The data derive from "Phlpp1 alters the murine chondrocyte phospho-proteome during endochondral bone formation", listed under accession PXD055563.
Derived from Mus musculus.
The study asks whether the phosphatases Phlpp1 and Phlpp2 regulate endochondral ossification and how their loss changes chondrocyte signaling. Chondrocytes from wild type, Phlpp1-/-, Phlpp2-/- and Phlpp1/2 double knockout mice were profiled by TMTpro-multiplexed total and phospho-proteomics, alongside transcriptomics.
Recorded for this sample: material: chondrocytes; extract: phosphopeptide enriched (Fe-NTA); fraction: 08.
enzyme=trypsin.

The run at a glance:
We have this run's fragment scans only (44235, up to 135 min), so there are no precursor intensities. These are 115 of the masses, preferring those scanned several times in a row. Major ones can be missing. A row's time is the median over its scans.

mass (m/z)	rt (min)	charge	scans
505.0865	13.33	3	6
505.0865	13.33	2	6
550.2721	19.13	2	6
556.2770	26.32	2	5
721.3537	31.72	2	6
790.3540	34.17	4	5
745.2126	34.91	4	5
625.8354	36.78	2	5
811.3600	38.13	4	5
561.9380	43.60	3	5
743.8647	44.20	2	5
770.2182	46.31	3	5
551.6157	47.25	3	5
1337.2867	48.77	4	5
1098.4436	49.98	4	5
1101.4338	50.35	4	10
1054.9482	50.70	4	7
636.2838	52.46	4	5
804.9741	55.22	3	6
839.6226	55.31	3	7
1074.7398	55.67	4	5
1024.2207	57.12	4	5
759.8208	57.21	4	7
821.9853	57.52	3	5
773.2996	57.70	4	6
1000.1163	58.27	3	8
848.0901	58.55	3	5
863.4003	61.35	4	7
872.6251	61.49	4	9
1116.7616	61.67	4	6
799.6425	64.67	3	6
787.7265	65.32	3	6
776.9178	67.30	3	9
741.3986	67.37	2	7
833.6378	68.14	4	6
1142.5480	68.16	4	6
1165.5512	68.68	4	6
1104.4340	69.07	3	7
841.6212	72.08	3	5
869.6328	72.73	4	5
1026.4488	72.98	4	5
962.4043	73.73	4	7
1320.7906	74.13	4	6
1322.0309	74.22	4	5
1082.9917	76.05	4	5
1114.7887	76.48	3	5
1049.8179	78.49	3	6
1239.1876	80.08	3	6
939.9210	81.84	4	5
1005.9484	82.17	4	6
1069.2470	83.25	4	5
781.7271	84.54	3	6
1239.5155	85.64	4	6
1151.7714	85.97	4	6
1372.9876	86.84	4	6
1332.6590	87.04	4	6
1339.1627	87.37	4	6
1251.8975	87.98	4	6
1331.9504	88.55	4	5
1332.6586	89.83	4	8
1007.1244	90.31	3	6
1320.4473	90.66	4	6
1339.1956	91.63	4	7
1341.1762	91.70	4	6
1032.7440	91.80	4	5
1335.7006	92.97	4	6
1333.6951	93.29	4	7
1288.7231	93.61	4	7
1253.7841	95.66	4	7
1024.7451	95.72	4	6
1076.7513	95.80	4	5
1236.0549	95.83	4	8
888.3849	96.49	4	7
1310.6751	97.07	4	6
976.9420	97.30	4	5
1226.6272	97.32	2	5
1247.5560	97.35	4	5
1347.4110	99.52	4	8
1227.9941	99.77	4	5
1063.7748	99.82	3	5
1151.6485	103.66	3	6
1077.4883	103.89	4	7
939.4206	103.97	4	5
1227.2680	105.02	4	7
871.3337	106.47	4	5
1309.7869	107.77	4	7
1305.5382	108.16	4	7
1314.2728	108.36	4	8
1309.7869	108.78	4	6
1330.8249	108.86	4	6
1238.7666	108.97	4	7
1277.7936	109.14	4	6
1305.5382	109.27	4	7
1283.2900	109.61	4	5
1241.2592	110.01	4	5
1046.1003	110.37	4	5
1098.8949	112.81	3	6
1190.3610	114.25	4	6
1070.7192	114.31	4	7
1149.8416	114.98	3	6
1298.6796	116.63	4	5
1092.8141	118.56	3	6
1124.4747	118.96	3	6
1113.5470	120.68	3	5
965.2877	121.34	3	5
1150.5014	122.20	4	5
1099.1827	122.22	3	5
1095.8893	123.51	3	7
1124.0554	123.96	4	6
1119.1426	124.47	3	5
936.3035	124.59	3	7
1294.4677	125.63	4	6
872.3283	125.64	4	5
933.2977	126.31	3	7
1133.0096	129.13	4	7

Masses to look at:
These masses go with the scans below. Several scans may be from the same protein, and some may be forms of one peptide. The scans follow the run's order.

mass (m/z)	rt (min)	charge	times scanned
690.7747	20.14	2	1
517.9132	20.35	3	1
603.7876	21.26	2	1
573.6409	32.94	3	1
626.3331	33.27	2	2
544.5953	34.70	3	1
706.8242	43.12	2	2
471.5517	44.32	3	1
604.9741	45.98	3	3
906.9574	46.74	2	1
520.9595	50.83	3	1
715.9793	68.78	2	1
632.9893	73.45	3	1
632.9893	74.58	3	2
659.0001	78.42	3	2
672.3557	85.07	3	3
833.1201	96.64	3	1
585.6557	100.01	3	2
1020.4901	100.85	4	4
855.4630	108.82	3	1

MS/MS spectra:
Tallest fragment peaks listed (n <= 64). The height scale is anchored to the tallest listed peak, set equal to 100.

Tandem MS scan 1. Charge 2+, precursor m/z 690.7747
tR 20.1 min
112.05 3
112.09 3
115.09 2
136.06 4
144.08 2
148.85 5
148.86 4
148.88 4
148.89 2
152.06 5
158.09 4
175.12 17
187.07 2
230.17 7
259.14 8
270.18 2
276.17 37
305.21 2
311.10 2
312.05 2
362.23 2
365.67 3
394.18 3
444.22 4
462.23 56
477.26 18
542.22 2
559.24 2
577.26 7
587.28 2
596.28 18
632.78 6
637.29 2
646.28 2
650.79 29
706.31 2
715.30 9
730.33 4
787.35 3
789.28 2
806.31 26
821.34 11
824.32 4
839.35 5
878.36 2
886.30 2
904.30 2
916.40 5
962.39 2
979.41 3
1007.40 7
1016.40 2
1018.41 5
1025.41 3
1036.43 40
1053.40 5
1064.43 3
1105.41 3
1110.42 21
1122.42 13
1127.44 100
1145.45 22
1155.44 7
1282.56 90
Peak labels:
175.12  y1
276.17  y2
462.23  y4
577.26  y5
362.23  b1
477.26  b2
637.29  b3
158.09  y1-NH3
259.14  y2-NH3
444.22  y4-H2O
559.24  y5-H2O
646.28  y6-H3PO4
806.31  y7-H3PO4
706.31  b4-H3PO4
821.34  b5-H3PO4
878.36  b6-H3PO4
1007.40  b7-H3PO4
112.09  immonium R-NH3
305.21  intact tag
Candidate: [TMTpro]-GDC[Carbamidomethyl]S[Phospho]DGETR 0.99

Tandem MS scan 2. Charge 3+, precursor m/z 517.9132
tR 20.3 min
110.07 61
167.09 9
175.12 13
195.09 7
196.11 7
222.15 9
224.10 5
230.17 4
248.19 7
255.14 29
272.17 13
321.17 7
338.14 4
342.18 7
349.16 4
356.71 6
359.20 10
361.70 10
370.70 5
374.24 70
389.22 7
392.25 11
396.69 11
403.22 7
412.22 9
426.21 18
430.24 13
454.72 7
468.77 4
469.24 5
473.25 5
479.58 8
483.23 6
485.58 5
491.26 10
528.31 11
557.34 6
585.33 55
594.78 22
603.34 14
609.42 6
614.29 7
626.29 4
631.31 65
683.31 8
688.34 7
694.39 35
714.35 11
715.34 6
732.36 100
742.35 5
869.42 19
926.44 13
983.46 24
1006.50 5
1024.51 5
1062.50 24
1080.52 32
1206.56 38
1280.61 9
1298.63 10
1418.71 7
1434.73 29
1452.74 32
Peak labels:
175.12  y1
272.17  y2
359.20  y3
430.24  y4
631.31  y6
732.36  y7
869.42  y8
926.44  y9
983.46  y10
1080.52  y11
626.29  b3
683.31  b4
255.14  y2-NH3
342.18  y3-NH3
614.29  y6-NH3
714.35  y7-H2O
715.34  y7-NH3
426.21  y8-H2O^2+
454.72  y9-H2O^2+
483.23  y10-H2O^2+
1062.50  y11-H2O
528.31  b3-H3PO4
585.33  b4-H3PO4
361.70  b5-H3PO4^2+
469.24  b7-H3PO4^2+
1024.51  b8-H3PO4
167.09  internal GH-CO
195.09  internal GH
349.16  internal PGGH
110.07  immonium H
Candidate: [TMTpro]-S[Phospho]PGGHTNSASPR 0.99

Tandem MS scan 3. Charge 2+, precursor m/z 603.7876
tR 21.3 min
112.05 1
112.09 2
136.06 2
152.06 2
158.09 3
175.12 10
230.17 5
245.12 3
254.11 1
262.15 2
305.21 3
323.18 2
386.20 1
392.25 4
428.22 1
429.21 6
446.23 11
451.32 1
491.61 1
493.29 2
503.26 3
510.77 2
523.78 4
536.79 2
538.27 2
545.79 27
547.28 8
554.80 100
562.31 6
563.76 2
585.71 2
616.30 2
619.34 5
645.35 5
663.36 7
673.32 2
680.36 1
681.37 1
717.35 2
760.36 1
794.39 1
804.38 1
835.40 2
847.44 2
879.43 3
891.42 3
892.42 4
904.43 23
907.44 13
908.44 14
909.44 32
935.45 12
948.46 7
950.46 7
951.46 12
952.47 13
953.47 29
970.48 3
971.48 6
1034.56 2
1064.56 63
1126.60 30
Peak labels:
175.12  y1
262.15  y2
446.23  y4
547.28  y5
392.25  b1
493.29  b2
158.09  y1-NH3
245.12  y2-NH3
428.22  y4-H2O
429.21  y4-NH3
616.30  y6-H3PO4
717.35  y7-H3PO4
562.31  b3-H3PO4
663.36  b4-H3PO4
847.44  b6-H3PO4
554.80  p-H3PO4^2+
112.09  immonium R-NH3
305.21  intact tag
Candidate: [TMTpro]-STS[Phospho]TPSSR 0.95

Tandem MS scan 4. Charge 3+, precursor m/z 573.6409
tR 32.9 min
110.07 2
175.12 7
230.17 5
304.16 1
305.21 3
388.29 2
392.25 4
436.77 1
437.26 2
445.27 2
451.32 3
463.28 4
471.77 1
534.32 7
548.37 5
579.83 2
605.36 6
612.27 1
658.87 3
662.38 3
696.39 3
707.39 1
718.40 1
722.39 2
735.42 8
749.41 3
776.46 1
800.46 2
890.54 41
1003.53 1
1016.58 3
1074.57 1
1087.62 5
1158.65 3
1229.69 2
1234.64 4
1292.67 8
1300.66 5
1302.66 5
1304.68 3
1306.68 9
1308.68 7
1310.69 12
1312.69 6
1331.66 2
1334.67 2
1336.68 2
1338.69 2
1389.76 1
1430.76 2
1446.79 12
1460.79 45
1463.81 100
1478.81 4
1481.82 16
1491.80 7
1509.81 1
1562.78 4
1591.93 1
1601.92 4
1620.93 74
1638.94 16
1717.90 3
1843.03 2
Peak labels:
175.12  y1
304.16  y2
890.54  y5
392.25  b1
463.28  b2
534.32  b3
605.36  b4
662.38  b5
776.46  y4-NH3
436.77  y5-H2O^2+
437.26  y5-NH3^2+
1016.58  y7-H3PO4
1087.62  y8-H3PO4
1158.65  y9-H3PO4
579.83  y9-H3PO4^2+
1229.69  y10-H3PO4
445.27  b2-H2O
305.21  intact tag
Candidate: [TMTpro]-SAAAGS[Phospho]PGK[TMTpro]ER 0.99

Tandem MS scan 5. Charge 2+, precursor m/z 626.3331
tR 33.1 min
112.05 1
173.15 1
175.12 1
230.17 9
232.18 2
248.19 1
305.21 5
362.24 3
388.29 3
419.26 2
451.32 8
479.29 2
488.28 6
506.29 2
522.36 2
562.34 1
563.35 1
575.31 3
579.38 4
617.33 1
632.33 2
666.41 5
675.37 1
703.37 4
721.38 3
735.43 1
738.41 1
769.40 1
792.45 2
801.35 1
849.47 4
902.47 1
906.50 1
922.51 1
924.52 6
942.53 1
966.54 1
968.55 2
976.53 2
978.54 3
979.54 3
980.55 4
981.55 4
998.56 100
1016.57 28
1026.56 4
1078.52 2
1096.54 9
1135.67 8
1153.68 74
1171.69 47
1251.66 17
Peak labels:
451.32  y1
522.36  y2
579.38  y3
666.41  y4
362.24  b1
419.26  b2
801.35  b6
735.43  y5-H3PO4
792.45  y6-H3PO4
488.28  b3-H3PO4
575.31  b4-H3PO4
632.33  b5-H3PO4
703.37  b6-H3PO4
617.33  p-H2O^2+
1251.66  p
305.21  intact tag
Candidate: [TMTpro]-GGS[Phospho]SGAK[TMTpro] 0.75; or [TMTpro]-GGSS[Phospho]GAK[TMTpro] 0.15
Same sequence; the site is what is uncertain.

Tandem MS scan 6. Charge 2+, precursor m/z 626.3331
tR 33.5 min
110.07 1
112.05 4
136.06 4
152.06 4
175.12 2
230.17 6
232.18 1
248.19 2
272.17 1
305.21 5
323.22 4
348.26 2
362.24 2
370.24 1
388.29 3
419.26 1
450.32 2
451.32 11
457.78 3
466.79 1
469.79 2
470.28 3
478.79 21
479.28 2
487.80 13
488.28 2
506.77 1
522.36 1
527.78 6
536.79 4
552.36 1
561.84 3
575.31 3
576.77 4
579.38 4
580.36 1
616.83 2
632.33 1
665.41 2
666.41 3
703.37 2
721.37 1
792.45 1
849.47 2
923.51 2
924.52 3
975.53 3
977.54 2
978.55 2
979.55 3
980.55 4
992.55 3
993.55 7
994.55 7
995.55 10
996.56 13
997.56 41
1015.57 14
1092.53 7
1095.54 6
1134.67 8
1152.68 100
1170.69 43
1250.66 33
Peak labels:
451.32  y1
522.36  y2
579.38  y3
666.41  y4
362.24  b1
419.26  b2
792.45  y6-H3PO4
488.28  b3-H3PO4
575.31  b4-H3PO4
632.33  b5-H3PO4
703.37  b6-H3PO4
305.21  intact tag
Candidate: [TMTpro]-GGS[Phospho]SGAK[TMTpro] 0.85; or something unlisted 0.15

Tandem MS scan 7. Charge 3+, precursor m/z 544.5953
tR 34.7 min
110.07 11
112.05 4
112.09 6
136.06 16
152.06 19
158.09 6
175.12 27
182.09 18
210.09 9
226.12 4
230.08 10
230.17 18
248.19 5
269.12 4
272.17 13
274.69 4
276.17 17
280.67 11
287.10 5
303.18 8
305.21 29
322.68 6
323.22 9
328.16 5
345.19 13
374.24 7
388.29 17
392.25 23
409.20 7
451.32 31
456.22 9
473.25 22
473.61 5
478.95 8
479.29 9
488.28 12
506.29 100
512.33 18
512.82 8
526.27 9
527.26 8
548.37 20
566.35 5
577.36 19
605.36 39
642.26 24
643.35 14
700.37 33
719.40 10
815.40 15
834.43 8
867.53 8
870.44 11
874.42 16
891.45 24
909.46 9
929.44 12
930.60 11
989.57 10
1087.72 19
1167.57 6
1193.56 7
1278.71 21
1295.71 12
Peak labels:
175.12  y1
276.17  y2
642.26  y5
392.25  b1
506.29  b2
605.36  b3
719.40  b4
834.43  b5
891.45  b6
158.09  y1-NH3
345.19  y3-H3PO4
473.25  y4-H3PO4
643.35  y6-H3PO4
700.37  y7-H3PO4
815.40  y8-H3PO4
929.44  y9-H3PO4
488.28  b2-H2O
874.42  b6-NH3
577.36  a3
230.08  internal ND
287.10  internal NDG
328.16  internal NVN
112.09  immonium R-NH3
305.21  intact tag
Candidate: [TMTpro]-SNVNDGVAQS[Phospho]TR 0.95

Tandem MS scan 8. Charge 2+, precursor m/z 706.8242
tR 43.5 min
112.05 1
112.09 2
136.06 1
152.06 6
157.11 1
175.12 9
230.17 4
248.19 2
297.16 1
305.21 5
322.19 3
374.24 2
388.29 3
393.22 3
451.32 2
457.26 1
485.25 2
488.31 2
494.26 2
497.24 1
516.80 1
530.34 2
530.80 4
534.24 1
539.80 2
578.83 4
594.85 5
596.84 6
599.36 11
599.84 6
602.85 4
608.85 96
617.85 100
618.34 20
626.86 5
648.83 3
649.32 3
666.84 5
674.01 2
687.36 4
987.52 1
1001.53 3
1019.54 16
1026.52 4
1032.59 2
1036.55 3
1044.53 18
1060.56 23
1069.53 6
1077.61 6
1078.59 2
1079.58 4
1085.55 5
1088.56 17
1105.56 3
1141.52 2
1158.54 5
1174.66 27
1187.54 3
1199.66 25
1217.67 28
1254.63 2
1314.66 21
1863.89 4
Peak labels:
175.12  y1
322.19  y2
393.22  y3
618.34  y5
157.11  y1-H2O
687.36  y6-H3PO4
530.34  b2-H3PO4
497.24  b6-H3PO4^2+
112.09  immonium R-NH3
305.21  intact tag
Candidate: [TMTpro]-S[Phospho]RS[Phospho]PQAFR 0.90

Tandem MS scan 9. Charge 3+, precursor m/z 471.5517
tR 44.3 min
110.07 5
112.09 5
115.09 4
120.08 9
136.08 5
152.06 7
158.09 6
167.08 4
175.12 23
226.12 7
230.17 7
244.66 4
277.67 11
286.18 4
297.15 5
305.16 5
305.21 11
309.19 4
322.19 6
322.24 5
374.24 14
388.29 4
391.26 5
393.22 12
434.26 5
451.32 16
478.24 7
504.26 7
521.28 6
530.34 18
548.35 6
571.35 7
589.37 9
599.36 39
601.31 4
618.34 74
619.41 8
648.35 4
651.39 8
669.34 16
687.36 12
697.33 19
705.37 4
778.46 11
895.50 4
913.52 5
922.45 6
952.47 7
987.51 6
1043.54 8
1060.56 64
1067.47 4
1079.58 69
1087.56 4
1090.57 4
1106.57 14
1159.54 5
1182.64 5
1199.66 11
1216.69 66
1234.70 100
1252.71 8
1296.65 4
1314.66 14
Same neutral mass as scan 8, in a different charge state. Recurring here: scan 8's y1, y2, y3 and y5.
Peak labels:
175.12  y1
322.19  y2
393.22  y3
521.28  y4
618.34  y5
158.09  y1-NH3
305.16  y2-NH3
504.26  y4-NH3
601.31  y5-NH3
687.36  y6-H3PO4
530.34  b2-H3PO4
697.33  b3-H3PO4
922.45  b5-H3PO4
297.15  internal PQA
112.09  immonium R-NH3
120.08  immonium F
305.21  intact tag
Candidate: [TMTpro]-S[Phospho]RS[Phospho]PQAFR 0.99

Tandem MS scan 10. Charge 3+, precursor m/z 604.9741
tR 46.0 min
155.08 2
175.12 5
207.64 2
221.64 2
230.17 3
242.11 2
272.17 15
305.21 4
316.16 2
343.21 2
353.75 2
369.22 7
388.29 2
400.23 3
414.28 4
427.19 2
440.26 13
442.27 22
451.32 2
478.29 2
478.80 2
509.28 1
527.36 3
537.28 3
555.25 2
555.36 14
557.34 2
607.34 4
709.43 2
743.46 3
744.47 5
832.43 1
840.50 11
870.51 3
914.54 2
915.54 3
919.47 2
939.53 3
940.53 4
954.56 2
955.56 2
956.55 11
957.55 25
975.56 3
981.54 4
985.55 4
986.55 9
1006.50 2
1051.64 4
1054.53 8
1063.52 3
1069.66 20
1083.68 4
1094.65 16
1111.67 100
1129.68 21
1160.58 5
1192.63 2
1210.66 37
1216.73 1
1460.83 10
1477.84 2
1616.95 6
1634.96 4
Peak labels:
175.12  y1
343.21  y3
440.26  y4
442.27  b1
221.64  b1^2+
555.36  b2
709.43  b4
981.54  b7
509.28  y5-H3PO4
919.47  y9-H3PO4
1006.50  y10-H3PO4
1063.52  y11-H3PO4
1160.58  y12-H3PO4
414.28  a1
527.36  a2
305.21  intact tag
Candidate: [TMTpro]-HLPGSGQQPS[Phospho]PPAR 0.99

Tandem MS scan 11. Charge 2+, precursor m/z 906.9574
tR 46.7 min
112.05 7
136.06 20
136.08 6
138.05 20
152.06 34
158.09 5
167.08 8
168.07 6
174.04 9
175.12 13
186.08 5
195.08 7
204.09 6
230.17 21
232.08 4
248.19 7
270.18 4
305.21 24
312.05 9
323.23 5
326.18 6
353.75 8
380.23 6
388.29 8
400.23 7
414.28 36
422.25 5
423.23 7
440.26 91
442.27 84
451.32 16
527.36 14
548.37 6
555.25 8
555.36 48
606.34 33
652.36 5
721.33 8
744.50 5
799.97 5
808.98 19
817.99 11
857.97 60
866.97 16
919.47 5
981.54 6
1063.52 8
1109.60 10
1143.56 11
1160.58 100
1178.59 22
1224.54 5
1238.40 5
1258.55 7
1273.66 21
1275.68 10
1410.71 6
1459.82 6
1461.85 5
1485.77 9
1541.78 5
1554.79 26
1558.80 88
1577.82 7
The same neutral mass as scan 10, at another charge. Shared peaks include that scan's b1, b2, b7, y1 and y4.
Peak labels:
175.12  y1
440.26  y4
1258.55  y12
442.27  b1
555.36  b2
981.54  b7
1109.60  b8
158.09  y1-NH3
326.18  y3-NH3
422.25  y4-H2O
423.23  y4-NH3
606.34  y6-H3PO4
919.47  y9-H3PO4
1063.52  y11-H3PO4
1160.58  y12-H3PO4
1273.66  y13-H3PO4
1275.68  b10-H3PO4
414.28  a1
527.36  a2
857.97  p-H3PO4^2+
555.25  internal PGSGQQ
305.21  intact tag
Candidate: [TMTpro]-HLPGSGQQPS[Phospho]PPAR 0.99

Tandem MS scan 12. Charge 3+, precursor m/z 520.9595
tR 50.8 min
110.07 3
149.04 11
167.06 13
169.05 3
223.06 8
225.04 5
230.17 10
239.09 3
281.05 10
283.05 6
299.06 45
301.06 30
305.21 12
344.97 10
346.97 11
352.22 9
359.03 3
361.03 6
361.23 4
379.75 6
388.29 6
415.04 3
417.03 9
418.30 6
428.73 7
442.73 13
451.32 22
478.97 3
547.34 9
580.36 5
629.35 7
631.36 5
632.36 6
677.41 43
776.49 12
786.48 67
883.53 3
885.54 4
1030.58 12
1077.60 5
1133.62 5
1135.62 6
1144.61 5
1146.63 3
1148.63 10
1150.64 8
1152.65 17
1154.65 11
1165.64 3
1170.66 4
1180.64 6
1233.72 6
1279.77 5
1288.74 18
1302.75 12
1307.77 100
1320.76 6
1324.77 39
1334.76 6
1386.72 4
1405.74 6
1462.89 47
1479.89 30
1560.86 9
Peak labels:
451.32  y1
580.36  y2
677.41  y3
418.30  b1
547.34  b2
352.22  b3^2+
442.73  b4^2+
786.48  b4-H3PO4
883.53  b5-H3PO4
1560.86  p
305.21  intact tag
Candidate: [TMTpro]-LERT[Phospho]PEK[TMTpro] 0.99

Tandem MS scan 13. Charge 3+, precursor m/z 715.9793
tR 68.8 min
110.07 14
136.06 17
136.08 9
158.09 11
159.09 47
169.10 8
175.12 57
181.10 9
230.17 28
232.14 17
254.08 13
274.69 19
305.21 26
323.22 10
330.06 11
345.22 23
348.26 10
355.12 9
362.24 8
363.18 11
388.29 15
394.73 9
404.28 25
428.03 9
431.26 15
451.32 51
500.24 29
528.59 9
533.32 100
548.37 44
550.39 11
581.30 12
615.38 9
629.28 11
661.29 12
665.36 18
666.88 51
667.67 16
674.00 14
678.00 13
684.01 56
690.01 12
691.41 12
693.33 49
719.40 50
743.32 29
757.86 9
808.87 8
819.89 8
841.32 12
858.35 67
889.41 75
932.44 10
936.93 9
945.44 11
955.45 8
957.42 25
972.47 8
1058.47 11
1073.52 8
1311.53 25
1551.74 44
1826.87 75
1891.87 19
Peak labels:
175.12  y1
232.14  y2
363.18  y3
500.24  y4
629.28  y5
743.32  y6
858.35  y7
957.42  y8
1058.47  y9
404.28  b1
533.32  b2
719.40  b3
158.09  y1-NH3
841.32  y7-NH3
691.41  a3
110.07  immonium H
159.09  immonium W
305.21  intact tag
Candidate: [TMTpro]-VEWSS[Phospho]DTVDNEHMGR 0.60; or [TMTpro]-VEWS[Phospho]SDTVDNEHMGR 0.35
Same sequence; the site is what is uncertain.

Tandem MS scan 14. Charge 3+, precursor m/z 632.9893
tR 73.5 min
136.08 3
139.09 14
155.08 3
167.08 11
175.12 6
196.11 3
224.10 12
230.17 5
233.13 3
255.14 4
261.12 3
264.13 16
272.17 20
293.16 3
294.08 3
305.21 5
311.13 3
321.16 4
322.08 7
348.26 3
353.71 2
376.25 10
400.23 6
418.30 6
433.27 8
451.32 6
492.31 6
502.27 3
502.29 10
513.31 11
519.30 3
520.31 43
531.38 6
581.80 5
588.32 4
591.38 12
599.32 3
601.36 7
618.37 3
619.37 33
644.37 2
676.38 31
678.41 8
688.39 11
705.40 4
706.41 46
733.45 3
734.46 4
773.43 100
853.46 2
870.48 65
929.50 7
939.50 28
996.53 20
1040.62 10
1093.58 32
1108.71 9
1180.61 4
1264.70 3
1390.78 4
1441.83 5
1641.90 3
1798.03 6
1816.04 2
Peak labels:
175.12  y1
272.17  y2
400.23  y3
513.31  y4
676.38  y5
773.43  y6
870.48  y7
376.25  b1
433.27  b2
520.31  b3
619.37  b4
706.41  b5
255.14  y2-NH3
853.46  y7-NH3
939.50  y8-H3PO4
996.53  y9-H3PO4
1093.58  y10-H3PO4
1180.61  y11-H3PO4
502.29  b3-H2O
601.36  b4-H2O
688.39  b5-H2O
929.50  b8-H3PO4
348.26  a1
492.31  a3
591.38  a4
678.41  a5
155.08  internal PG
233.13  internal PY-CO
261.12  internal PY
322.08  internal PGS[Phospho]
502.27  internal PYLQ
599.32  internal PPYLQ
136.08  immonium Y
305.21  intact tag
Candidate: [TMTpro]-AGSVSPGS[Phospho]PPYLQPR 0.99

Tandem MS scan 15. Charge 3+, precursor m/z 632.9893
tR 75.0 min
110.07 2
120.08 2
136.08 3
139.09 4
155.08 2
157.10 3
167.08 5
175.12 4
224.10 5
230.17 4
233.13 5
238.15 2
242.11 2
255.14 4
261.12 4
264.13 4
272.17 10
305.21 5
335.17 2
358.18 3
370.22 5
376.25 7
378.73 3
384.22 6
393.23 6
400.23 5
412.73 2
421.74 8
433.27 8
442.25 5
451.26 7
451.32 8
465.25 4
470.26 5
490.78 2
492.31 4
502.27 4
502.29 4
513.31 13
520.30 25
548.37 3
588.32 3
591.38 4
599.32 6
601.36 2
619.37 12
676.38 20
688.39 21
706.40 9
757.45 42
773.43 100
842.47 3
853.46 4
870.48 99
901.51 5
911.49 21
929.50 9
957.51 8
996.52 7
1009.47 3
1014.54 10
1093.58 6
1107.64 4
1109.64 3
Same precursor as scan 14, but 2 min later. A modification may sit on another residue here, which would move the fragments between the two sites. Shared peaks include scan 14's b4, y1, y2, y3, y4, y5, y6 and y7.
Peak labels:
175.12  y1
272.17  y2
400.23  y3
513.31  y4
676.38  y5
773.43  y6
870.48  y7
957.51  y8
1014.54  y9
376.25  b1
433.27  b2
520.30  b3
619.37  b4
255.14  y2-NH3
853.46  y7-NH3
470.26  y8-H2O^2+
996.52  y9-H2O
1093.58  y10-H2O
502.29  b3-H2O
601.36  b4-H2O
688.39  b5-H3PO4
842.47  b7-H3PO4
929.50  b8-H3PO4
1009.47  b8-H2O
492.31  a3
591.38  a4
155.08  internal PG
224.10  internal PGS-H2O
233.13  internal PY-CO
242.11  internal PGS
261.12  internal PY
358.18  internal PPY
502.27  internal PYLQ
599.32  internal PPYLQ
136.08  immonium Y
305.21  intact tag
Candidate: [TMTpro]-AGSVS[Phospho]PGSPPYLQPR 0.98

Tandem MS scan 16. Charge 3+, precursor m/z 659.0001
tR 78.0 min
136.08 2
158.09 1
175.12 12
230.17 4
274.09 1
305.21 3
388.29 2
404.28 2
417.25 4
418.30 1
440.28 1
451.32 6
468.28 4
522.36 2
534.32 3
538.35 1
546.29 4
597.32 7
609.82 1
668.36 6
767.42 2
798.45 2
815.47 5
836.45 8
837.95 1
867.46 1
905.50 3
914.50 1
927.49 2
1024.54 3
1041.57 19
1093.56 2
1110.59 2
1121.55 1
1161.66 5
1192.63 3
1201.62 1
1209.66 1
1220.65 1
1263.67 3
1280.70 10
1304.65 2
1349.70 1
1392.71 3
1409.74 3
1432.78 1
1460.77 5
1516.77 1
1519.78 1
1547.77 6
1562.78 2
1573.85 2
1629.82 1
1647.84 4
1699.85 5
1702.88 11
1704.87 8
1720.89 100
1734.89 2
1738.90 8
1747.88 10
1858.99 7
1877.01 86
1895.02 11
Peak labels:
175.12  y1
417.25  y3
546.29  y4
815.47  y6
1041.57  y8
468.28  b1
597.32  b2
668.36  b3
767.42  b4
158.09  y1-NH3
798.45  y6-NH3
927.49  y7-NH3
1024.54  y8-NH3
1110.59  y9-H3PO4
1209.66  y10-H3PO4
1280.70  y11-H3PO4
1409.74  y12-H3PO4
836.45  b5-H3PO4
609.82  b8-H3PO4^2+
1460.77  b10-H3PO4
1573.85  b11-H3PO4
440.28  a1
136.08  immonium Y
305.21  intact tag
Candidate: [TMTpro]-YEAVS[Phospho]PERLELER 0.99

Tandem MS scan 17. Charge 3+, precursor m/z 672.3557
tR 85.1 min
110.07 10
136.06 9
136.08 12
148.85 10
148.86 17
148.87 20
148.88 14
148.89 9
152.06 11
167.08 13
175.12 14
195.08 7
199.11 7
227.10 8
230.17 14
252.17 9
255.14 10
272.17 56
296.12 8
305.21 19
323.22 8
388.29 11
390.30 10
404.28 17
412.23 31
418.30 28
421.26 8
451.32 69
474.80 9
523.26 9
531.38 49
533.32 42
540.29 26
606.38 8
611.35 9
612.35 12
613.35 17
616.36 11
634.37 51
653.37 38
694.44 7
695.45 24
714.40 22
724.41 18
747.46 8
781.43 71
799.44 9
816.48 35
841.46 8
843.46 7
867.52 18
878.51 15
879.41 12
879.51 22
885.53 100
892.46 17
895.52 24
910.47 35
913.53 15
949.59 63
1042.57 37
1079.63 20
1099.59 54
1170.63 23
Peak labels:
451.32  y1
611.35  y2
418.30  b1
531.38  b2
694.44  b3
895.52  b6
390.30  a1
867.52  a6
136.08  immonium Y
305.21  intact tag
Candidate: [TMTpro]-IIYGGSVTGAT[Phospho]C[Carbamidomethyl]K[TMTpro] 0.70; or [TMTpro]-IIYGGSVT[Phospho]GATC[Carbamidomethyl]K[TMTpro] 0.15
Same sequence; the site is what is uncertain.

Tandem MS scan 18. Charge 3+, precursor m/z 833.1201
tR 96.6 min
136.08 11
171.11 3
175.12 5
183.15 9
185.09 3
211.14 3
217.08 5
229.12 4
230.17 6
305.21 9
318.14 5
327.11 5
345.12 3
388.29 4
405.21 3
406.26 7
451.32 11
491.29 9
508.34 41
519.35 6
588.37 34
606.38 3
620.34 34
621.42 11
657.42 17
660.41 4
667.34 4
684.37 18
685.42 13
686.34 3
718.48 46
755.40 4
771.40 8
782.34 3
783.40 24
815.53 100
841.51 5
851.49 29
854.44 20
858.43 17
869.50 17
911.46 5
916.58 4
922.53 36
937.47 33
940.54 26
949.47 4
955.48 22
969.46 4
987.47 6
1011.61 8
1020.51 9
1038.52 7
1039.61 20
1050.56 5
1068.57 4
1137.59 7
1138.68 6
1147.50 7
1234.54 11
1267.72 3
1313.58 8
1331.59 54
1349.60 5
Peak labels:
451.32  y1
508.34  y2
621.42  y3
718.48  y4
815.53  y5
916.58  y6
406.26  b1
519.35  b2
686.34  b3
783.40  b4
1038.52  b7
1137.59  b8
588.37  b3-H3PO4
685.42  b4-H3PO4
869.50  b6-H3PO4
949.47  b6-H2O
940.54  b7-H3PO4
1020.51  b7-H2O
1039.61  b8-H3PO4
1138.68  b9-H3PO4
1267.72  b10-H3PO4
755.40  a4
171.11  internal AV
183.15  internal PI-CO
185.09  internal PS
211.14  internal PI
217.08  internal TD
229.12  internal VE
305.21  intact tag
Candidate: [TMTpro]-TIS[Phospho]PPSAVVETDTPPIGK[TMTpro] 0.99

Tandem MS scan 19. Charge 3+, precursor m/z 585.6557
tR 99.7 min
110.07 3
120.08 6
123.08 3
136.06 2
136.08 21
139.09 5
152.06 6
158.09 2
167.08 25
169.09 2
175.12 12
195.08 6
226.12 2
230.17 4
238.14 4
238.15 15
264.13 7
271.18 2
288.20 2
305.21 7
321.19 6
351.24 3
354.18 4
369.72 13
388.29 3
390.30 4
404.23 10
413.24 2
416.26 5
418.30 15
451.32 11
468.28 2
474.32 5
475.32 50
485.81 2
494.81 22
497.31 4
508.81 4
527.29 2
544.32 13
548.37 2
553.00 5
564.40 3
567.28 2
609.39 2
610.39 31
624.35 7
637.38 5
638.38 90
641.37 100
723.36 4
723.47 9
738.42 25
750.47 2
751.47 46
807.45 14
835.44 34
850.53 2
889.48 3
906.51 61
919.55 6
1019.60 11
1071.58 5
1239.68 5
Peak labels:
175.12  y1
288.20  y2
416.26  y3
544.32  y4
641.37  y5
321.19  y5^2+
738.42  y6
369.72  y6^2+
418.30  b1
475.32  b2
638.38  b3
751.47  b4
850.53  b5
158.09  y1-NH3
271.18  y2-NH3
624.35  y5-NH3
807.45  y7-H3PO4
404.23  y7-H3PO4^2+
906.51  y8-H3PO4
1019.60  y9-H3PO4
1239.68  y11-H3PO4
919.55  b6-H3PO4
390.30  a1
610.39  a3
723.47  a4
553.00  p-H3PO4^3+
226.12  internal PQ
354.18  internal PQQ
136.08  immonium Y
305.21  intact tag
Candidate: [TMTpro]-LGYLVS[Phospho]PPQQIR 0.99

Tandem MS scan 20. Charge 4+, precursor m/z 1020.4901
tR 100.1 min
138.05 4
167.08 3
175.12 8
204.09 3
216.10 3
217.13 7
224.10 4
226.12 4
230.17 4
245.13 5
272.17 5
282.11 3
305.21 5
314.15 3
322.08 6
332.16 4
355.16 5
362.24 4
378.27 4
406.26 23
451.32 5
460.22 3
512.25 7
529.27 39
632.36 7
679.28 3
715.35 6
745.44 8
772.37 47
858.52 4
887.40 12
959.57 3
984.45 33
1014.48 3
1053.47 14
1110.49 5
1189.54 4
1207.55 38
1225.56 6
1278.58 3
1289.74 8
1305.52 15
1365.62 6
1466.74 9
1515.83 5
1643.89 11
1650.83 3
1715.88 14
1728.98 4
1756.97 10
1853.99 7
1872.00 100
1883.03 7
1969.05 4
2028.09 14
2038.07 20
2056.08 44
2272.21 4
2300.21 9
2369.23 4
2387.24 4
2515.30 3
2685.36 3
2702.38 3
Peak labels:
175.12  y1
529.27  y4
715.35  y5
772.37  y6
887.40  y7
984.45  y8
1225.56  y11
406.26  b1
632.36  b3
745.44  b4
858.52  b5
959.57  b6
1289.74  b9
1515.83  b11
1643.89  b12
1756.97  b13
1872.00  b14
1969.05  b15
2056.08  b16
2300.21  b18
2387.24  b19
2515.30  b20
512.25  y4-NH3
1053.47  y9-H2O
1110.49  y10-H2O
1207.55  y11-H2O
1278.58  y12-H2O
1365.62  y13-H2O
1853.99  b14-H2O
2038.07  b16-H2O
2369.23  b19-H2O
2685.36  b22-H3PO4
378.27  a1
1728.98  a13
2028.09  a16
2272.21  a18
216.10  internal SQ
217.13  internal PF-CO
226.12  internal PQ
245.13  internal PF
314.15  internal SPF-H2O
332.16  internal SPF
355.16  internal PEQ
460.22  internal PFSQ
305.21  intact tag
Candidate: [TMTpro]-TPELLTSSRPEQLDPSPFSQT[Phospho]SAPGSPN[Deamidated]GWPQER 0.90

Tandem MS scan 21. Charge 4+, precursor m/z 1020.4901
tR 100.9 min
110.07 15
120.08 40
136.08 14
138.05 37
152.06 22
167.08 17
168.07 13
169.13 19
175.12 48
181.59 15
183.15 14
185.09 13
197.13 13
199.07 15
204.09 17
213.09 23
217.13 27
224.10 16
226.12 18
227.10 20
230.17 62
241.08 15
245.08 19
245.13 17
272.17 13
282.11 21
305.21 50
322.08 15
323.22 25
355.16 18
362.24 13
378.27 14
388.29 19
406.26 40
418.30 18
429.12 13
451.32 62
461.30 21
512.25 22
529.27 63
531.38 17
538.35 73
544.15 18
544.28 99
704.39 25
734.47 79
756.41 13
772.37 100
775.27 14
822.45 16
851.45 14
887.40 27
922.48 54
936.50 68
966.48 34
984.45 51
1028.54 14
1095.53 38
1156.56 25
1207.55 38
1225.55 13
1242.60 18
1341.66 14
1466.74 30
Same precursor as scan 20. A modification may sit on another residue here, which would move the fragments between the two sites. The peaks in common include scan 20's b1, y1, y4, y6, y7, y8 and y11.
Peak labels:
175.12  y1
529.27  y4
772.37  y6
887.40  y7
984.45  y8
1225.55  y11
406.26  b1
822.45  b12^2+
936.50  b14^2+
1028.54  b16^2+
512.25  y4-NH3
1207.55  y11-H2O
378.27  a1
226.12  internal APG
355.16  internal PEQ
120.08  immonium F
305.21  intact tag
Candidate: [TMTpro]-TPELLTSSRPEQLDPSPFS[Phospho]QTSAPGSPN[Deamidated]GWPQER 0.85; or something unlisted 0.15

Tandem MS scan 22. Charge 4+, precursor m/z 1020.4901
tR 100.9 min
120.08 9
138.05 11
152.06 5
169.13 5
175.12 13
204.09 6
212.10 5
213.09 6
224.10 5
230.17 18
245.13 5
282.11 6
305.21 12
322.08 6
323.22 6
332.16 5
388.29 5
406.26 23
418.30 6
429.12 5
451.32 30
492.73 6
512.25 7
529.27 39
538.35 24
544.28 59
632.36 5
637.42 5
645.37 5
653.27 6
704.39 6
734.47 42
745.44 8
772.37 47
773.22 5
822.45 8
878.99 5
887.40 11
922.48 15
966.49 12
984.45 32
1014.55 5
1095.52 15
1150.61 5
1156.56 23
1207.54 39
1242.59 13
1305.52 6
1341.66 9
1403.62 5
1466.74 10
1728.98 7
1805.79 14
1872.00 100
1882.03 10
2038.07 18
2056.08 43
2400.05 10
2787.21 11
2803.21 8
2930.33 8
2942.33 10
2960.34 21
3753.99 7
The same precursor as scan 20. A modification may sit on another residue here, which would move the fragments between the two sites. Shared peaks include scan 20's b4, b14, b16, y1, y4, y6, y7 and y8.
Peak labels:
175.12  y1
529.27  y4
772.37  y6
887.40  y7
984.45  y8
492.73  y8^2+
1305.52  y11
653.27  y11^2+
406.26  b1
632.36  b3
745.44  b4
645.37  b9^2+
822.45  b12^2+
878.99  b13^2+
1872.00  b14
2056.08  b16
1150.61  b18^2+
512.25  y4-NH3
1207.54  y11-H3PO4
2038.07  b16-H2O
213.09  internal DP
245.13  internal PF
322.08  internal PGS[Phospho]
332.16  internal SPF
120.08  immonium F
305.21  intact tag
Candidate: [TMTpro]-TPELLTSSRPEQLDPSPFSQTSAPGS[Phospho]PN[Deamidated]GWPQER 0.90

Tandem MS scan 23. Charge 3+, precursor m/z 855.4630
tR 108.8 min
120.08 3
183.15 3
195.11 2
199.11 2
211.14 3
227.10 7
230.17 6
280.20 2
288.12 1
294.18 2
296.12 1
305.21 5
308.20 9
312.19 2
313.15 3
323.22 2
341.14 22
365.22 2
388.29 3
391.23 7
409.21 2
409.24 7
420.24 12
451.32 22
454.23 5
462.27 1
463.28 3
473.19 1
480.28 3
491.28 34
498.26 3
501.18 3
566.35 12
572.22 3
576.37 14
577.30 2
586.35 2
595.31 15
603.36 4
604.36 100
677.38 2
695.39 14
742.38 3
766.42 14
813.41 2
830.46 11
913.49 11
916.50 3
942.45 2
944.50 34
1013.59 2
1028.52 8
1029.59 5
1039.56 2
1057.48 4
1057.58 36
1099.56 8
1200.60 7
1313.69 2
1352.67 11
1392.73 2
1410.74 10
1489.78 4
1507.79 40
Peak labels:
451.32  y1
566.35  y2
695.39  y3
766.42  y4
913.49  y5
1028.52  y6
1099.56  y7
1200.60  y8
1313.69  y9
1410.74  y10
1507.79  y11
420.24  b1
491.28  b2
604.36  b3
830.46  b5
944.50  b6
1057.58  b7
677.38  y3-H2O
1392.73  y10-H2O
1489.78  y11-H2O
586.35  b3-H2O
1039.56  b7-H2O
463.28  a2
576.37  a3
916.50  a6
1029.59  a7
183.15  internal IP-CO
195.11  internal PP
199.11  internal PE-CO
211.14  internal IP
227.10  internal PE
288.12  internal TAD
294.18  internal PLT-H2O
308.20  internal LPP
312.19  internal PLT
341.14  internal PEN
409.24  internal PPLT
454.23  internal IPEN
480.28  internal PPLTA
498.26  internal PLTAD
595.31  internal PPLTAD
120.08  immonium F
305.21  intact tag
Candidate: [TMTpro]-DAIPENLPPLTADFAEDK[TMTpro] 0.99

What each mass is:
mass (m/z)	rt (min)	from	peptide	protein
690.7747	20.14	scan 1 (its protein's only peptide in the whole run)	[TMTpro]-GDC[Carbamidomethyl]S[Phospho]DGETR	Znf655 (rests on one peptide)
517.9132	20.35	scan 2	[TMTpro]-S[Phospho]PGGHTNSASPR	Tns2
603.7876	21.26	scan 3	[TMTpro]-STS[Phospho]TPSSR	Pcnt
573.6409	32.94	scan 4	[TMTpro]-SAAAGS[Phospho]PGK[TMTpro]ER	Pcnt
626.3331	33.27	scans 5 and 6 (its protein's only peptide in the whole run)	[TMTpro]-GGS[Phospho]SGAK[TMTpro]	Rpl23 (rests on one peptide)
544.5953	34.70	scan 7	[TMTpro]-SNVNDGVAQS[Phospho]TR	Tpi1
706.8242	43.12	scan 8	[TMTpro]-S[Phospho]RS[Phospho]PQAFR	Rbbp6
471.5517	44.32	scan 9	[TMTpro]-S[Phospho]RS[Phospho]PQAFR	Rbbp6
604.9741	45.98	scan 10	[TMTpro]-HLPGSGQQPS[Phospho]PPAR	Tns2
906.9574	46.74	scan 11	[TMTpro]-HLPGSGQQPS[Phospho]PPAR	Tns2
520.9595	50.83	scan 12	[TMTpro]-LERT[Phospho]PEK[TMTpro]	Rbbp6
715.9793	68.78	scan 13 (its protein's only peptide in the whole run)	[TMTpro]-VEWSS[Phospho]DTVDNEHMGR (site uncertain)	Ppp1r11 (rests on one peptide)
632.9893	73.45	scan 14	[TMTpro]-AGSVSPGS[Phospho]PPYLQPR	Tns2
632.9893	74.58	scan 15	[TMTpro]-AGSVS[Phospho]PGSPPYLQPR	Tns2
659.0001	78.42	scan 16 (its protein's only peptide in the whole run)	[TMTpro]-YEAVS[Phospho]PERLELER	Maml1 (rests on one peptide)
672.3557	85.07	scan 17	[TMTpro]-IIYGGSVTGAT[Phospho]C[Carbamidomethyl]K[TMTpro] (site uncertain)	Tpi1
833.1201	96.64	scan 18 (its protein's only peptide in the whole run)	[TMTpro]-TIS[Phospho]PPSAVVETDTPPIGK[TMTpro]	Cobl (rests on one peptide)
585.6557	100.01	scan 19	[TMTpro]-LGYLVS[Phospho]PPQQIR	Rbbp6
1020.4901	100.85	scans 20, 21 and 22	[TMTpro]-TPELLTSSRPEQLDPSPFSQTSAPGS[Phospho]PN[Deamidated]GWPQER	Tns2
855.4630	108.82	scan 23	[TMTpro]-DAIPENLPPLTADFAEDK[TMTpro]	ALB of Bos taurus, a contaminant

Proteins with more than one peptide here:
- Scans 2, 10, 11, 14, 15, 20, 21 and 22: 4 peptides of Tensin-2 (Tns2, Q8CGB6). These scans cover residues 828-842, 957-1002 and 1078-1091 of its 1400 residues.
- Scans 3 and 4: 2 peptides of Pericentrin (Pcnt, P48725). These scans cover residues 2833-2851 of its 2898 residues.
- Scans 7 and 17: 2 peptides of Triosephosphate isomerase (Tpi1, P17751). These scans cover residues 195-219 of its 249 residues.
- Scans 8, 9, 12 and 19: 3 peptides of E3 ubiquitin-protein ligase RBBP6 (Rbbp6, P97868). These scans cover residues 512-523, 771-778 and 1191-1197 of its 1790 residues.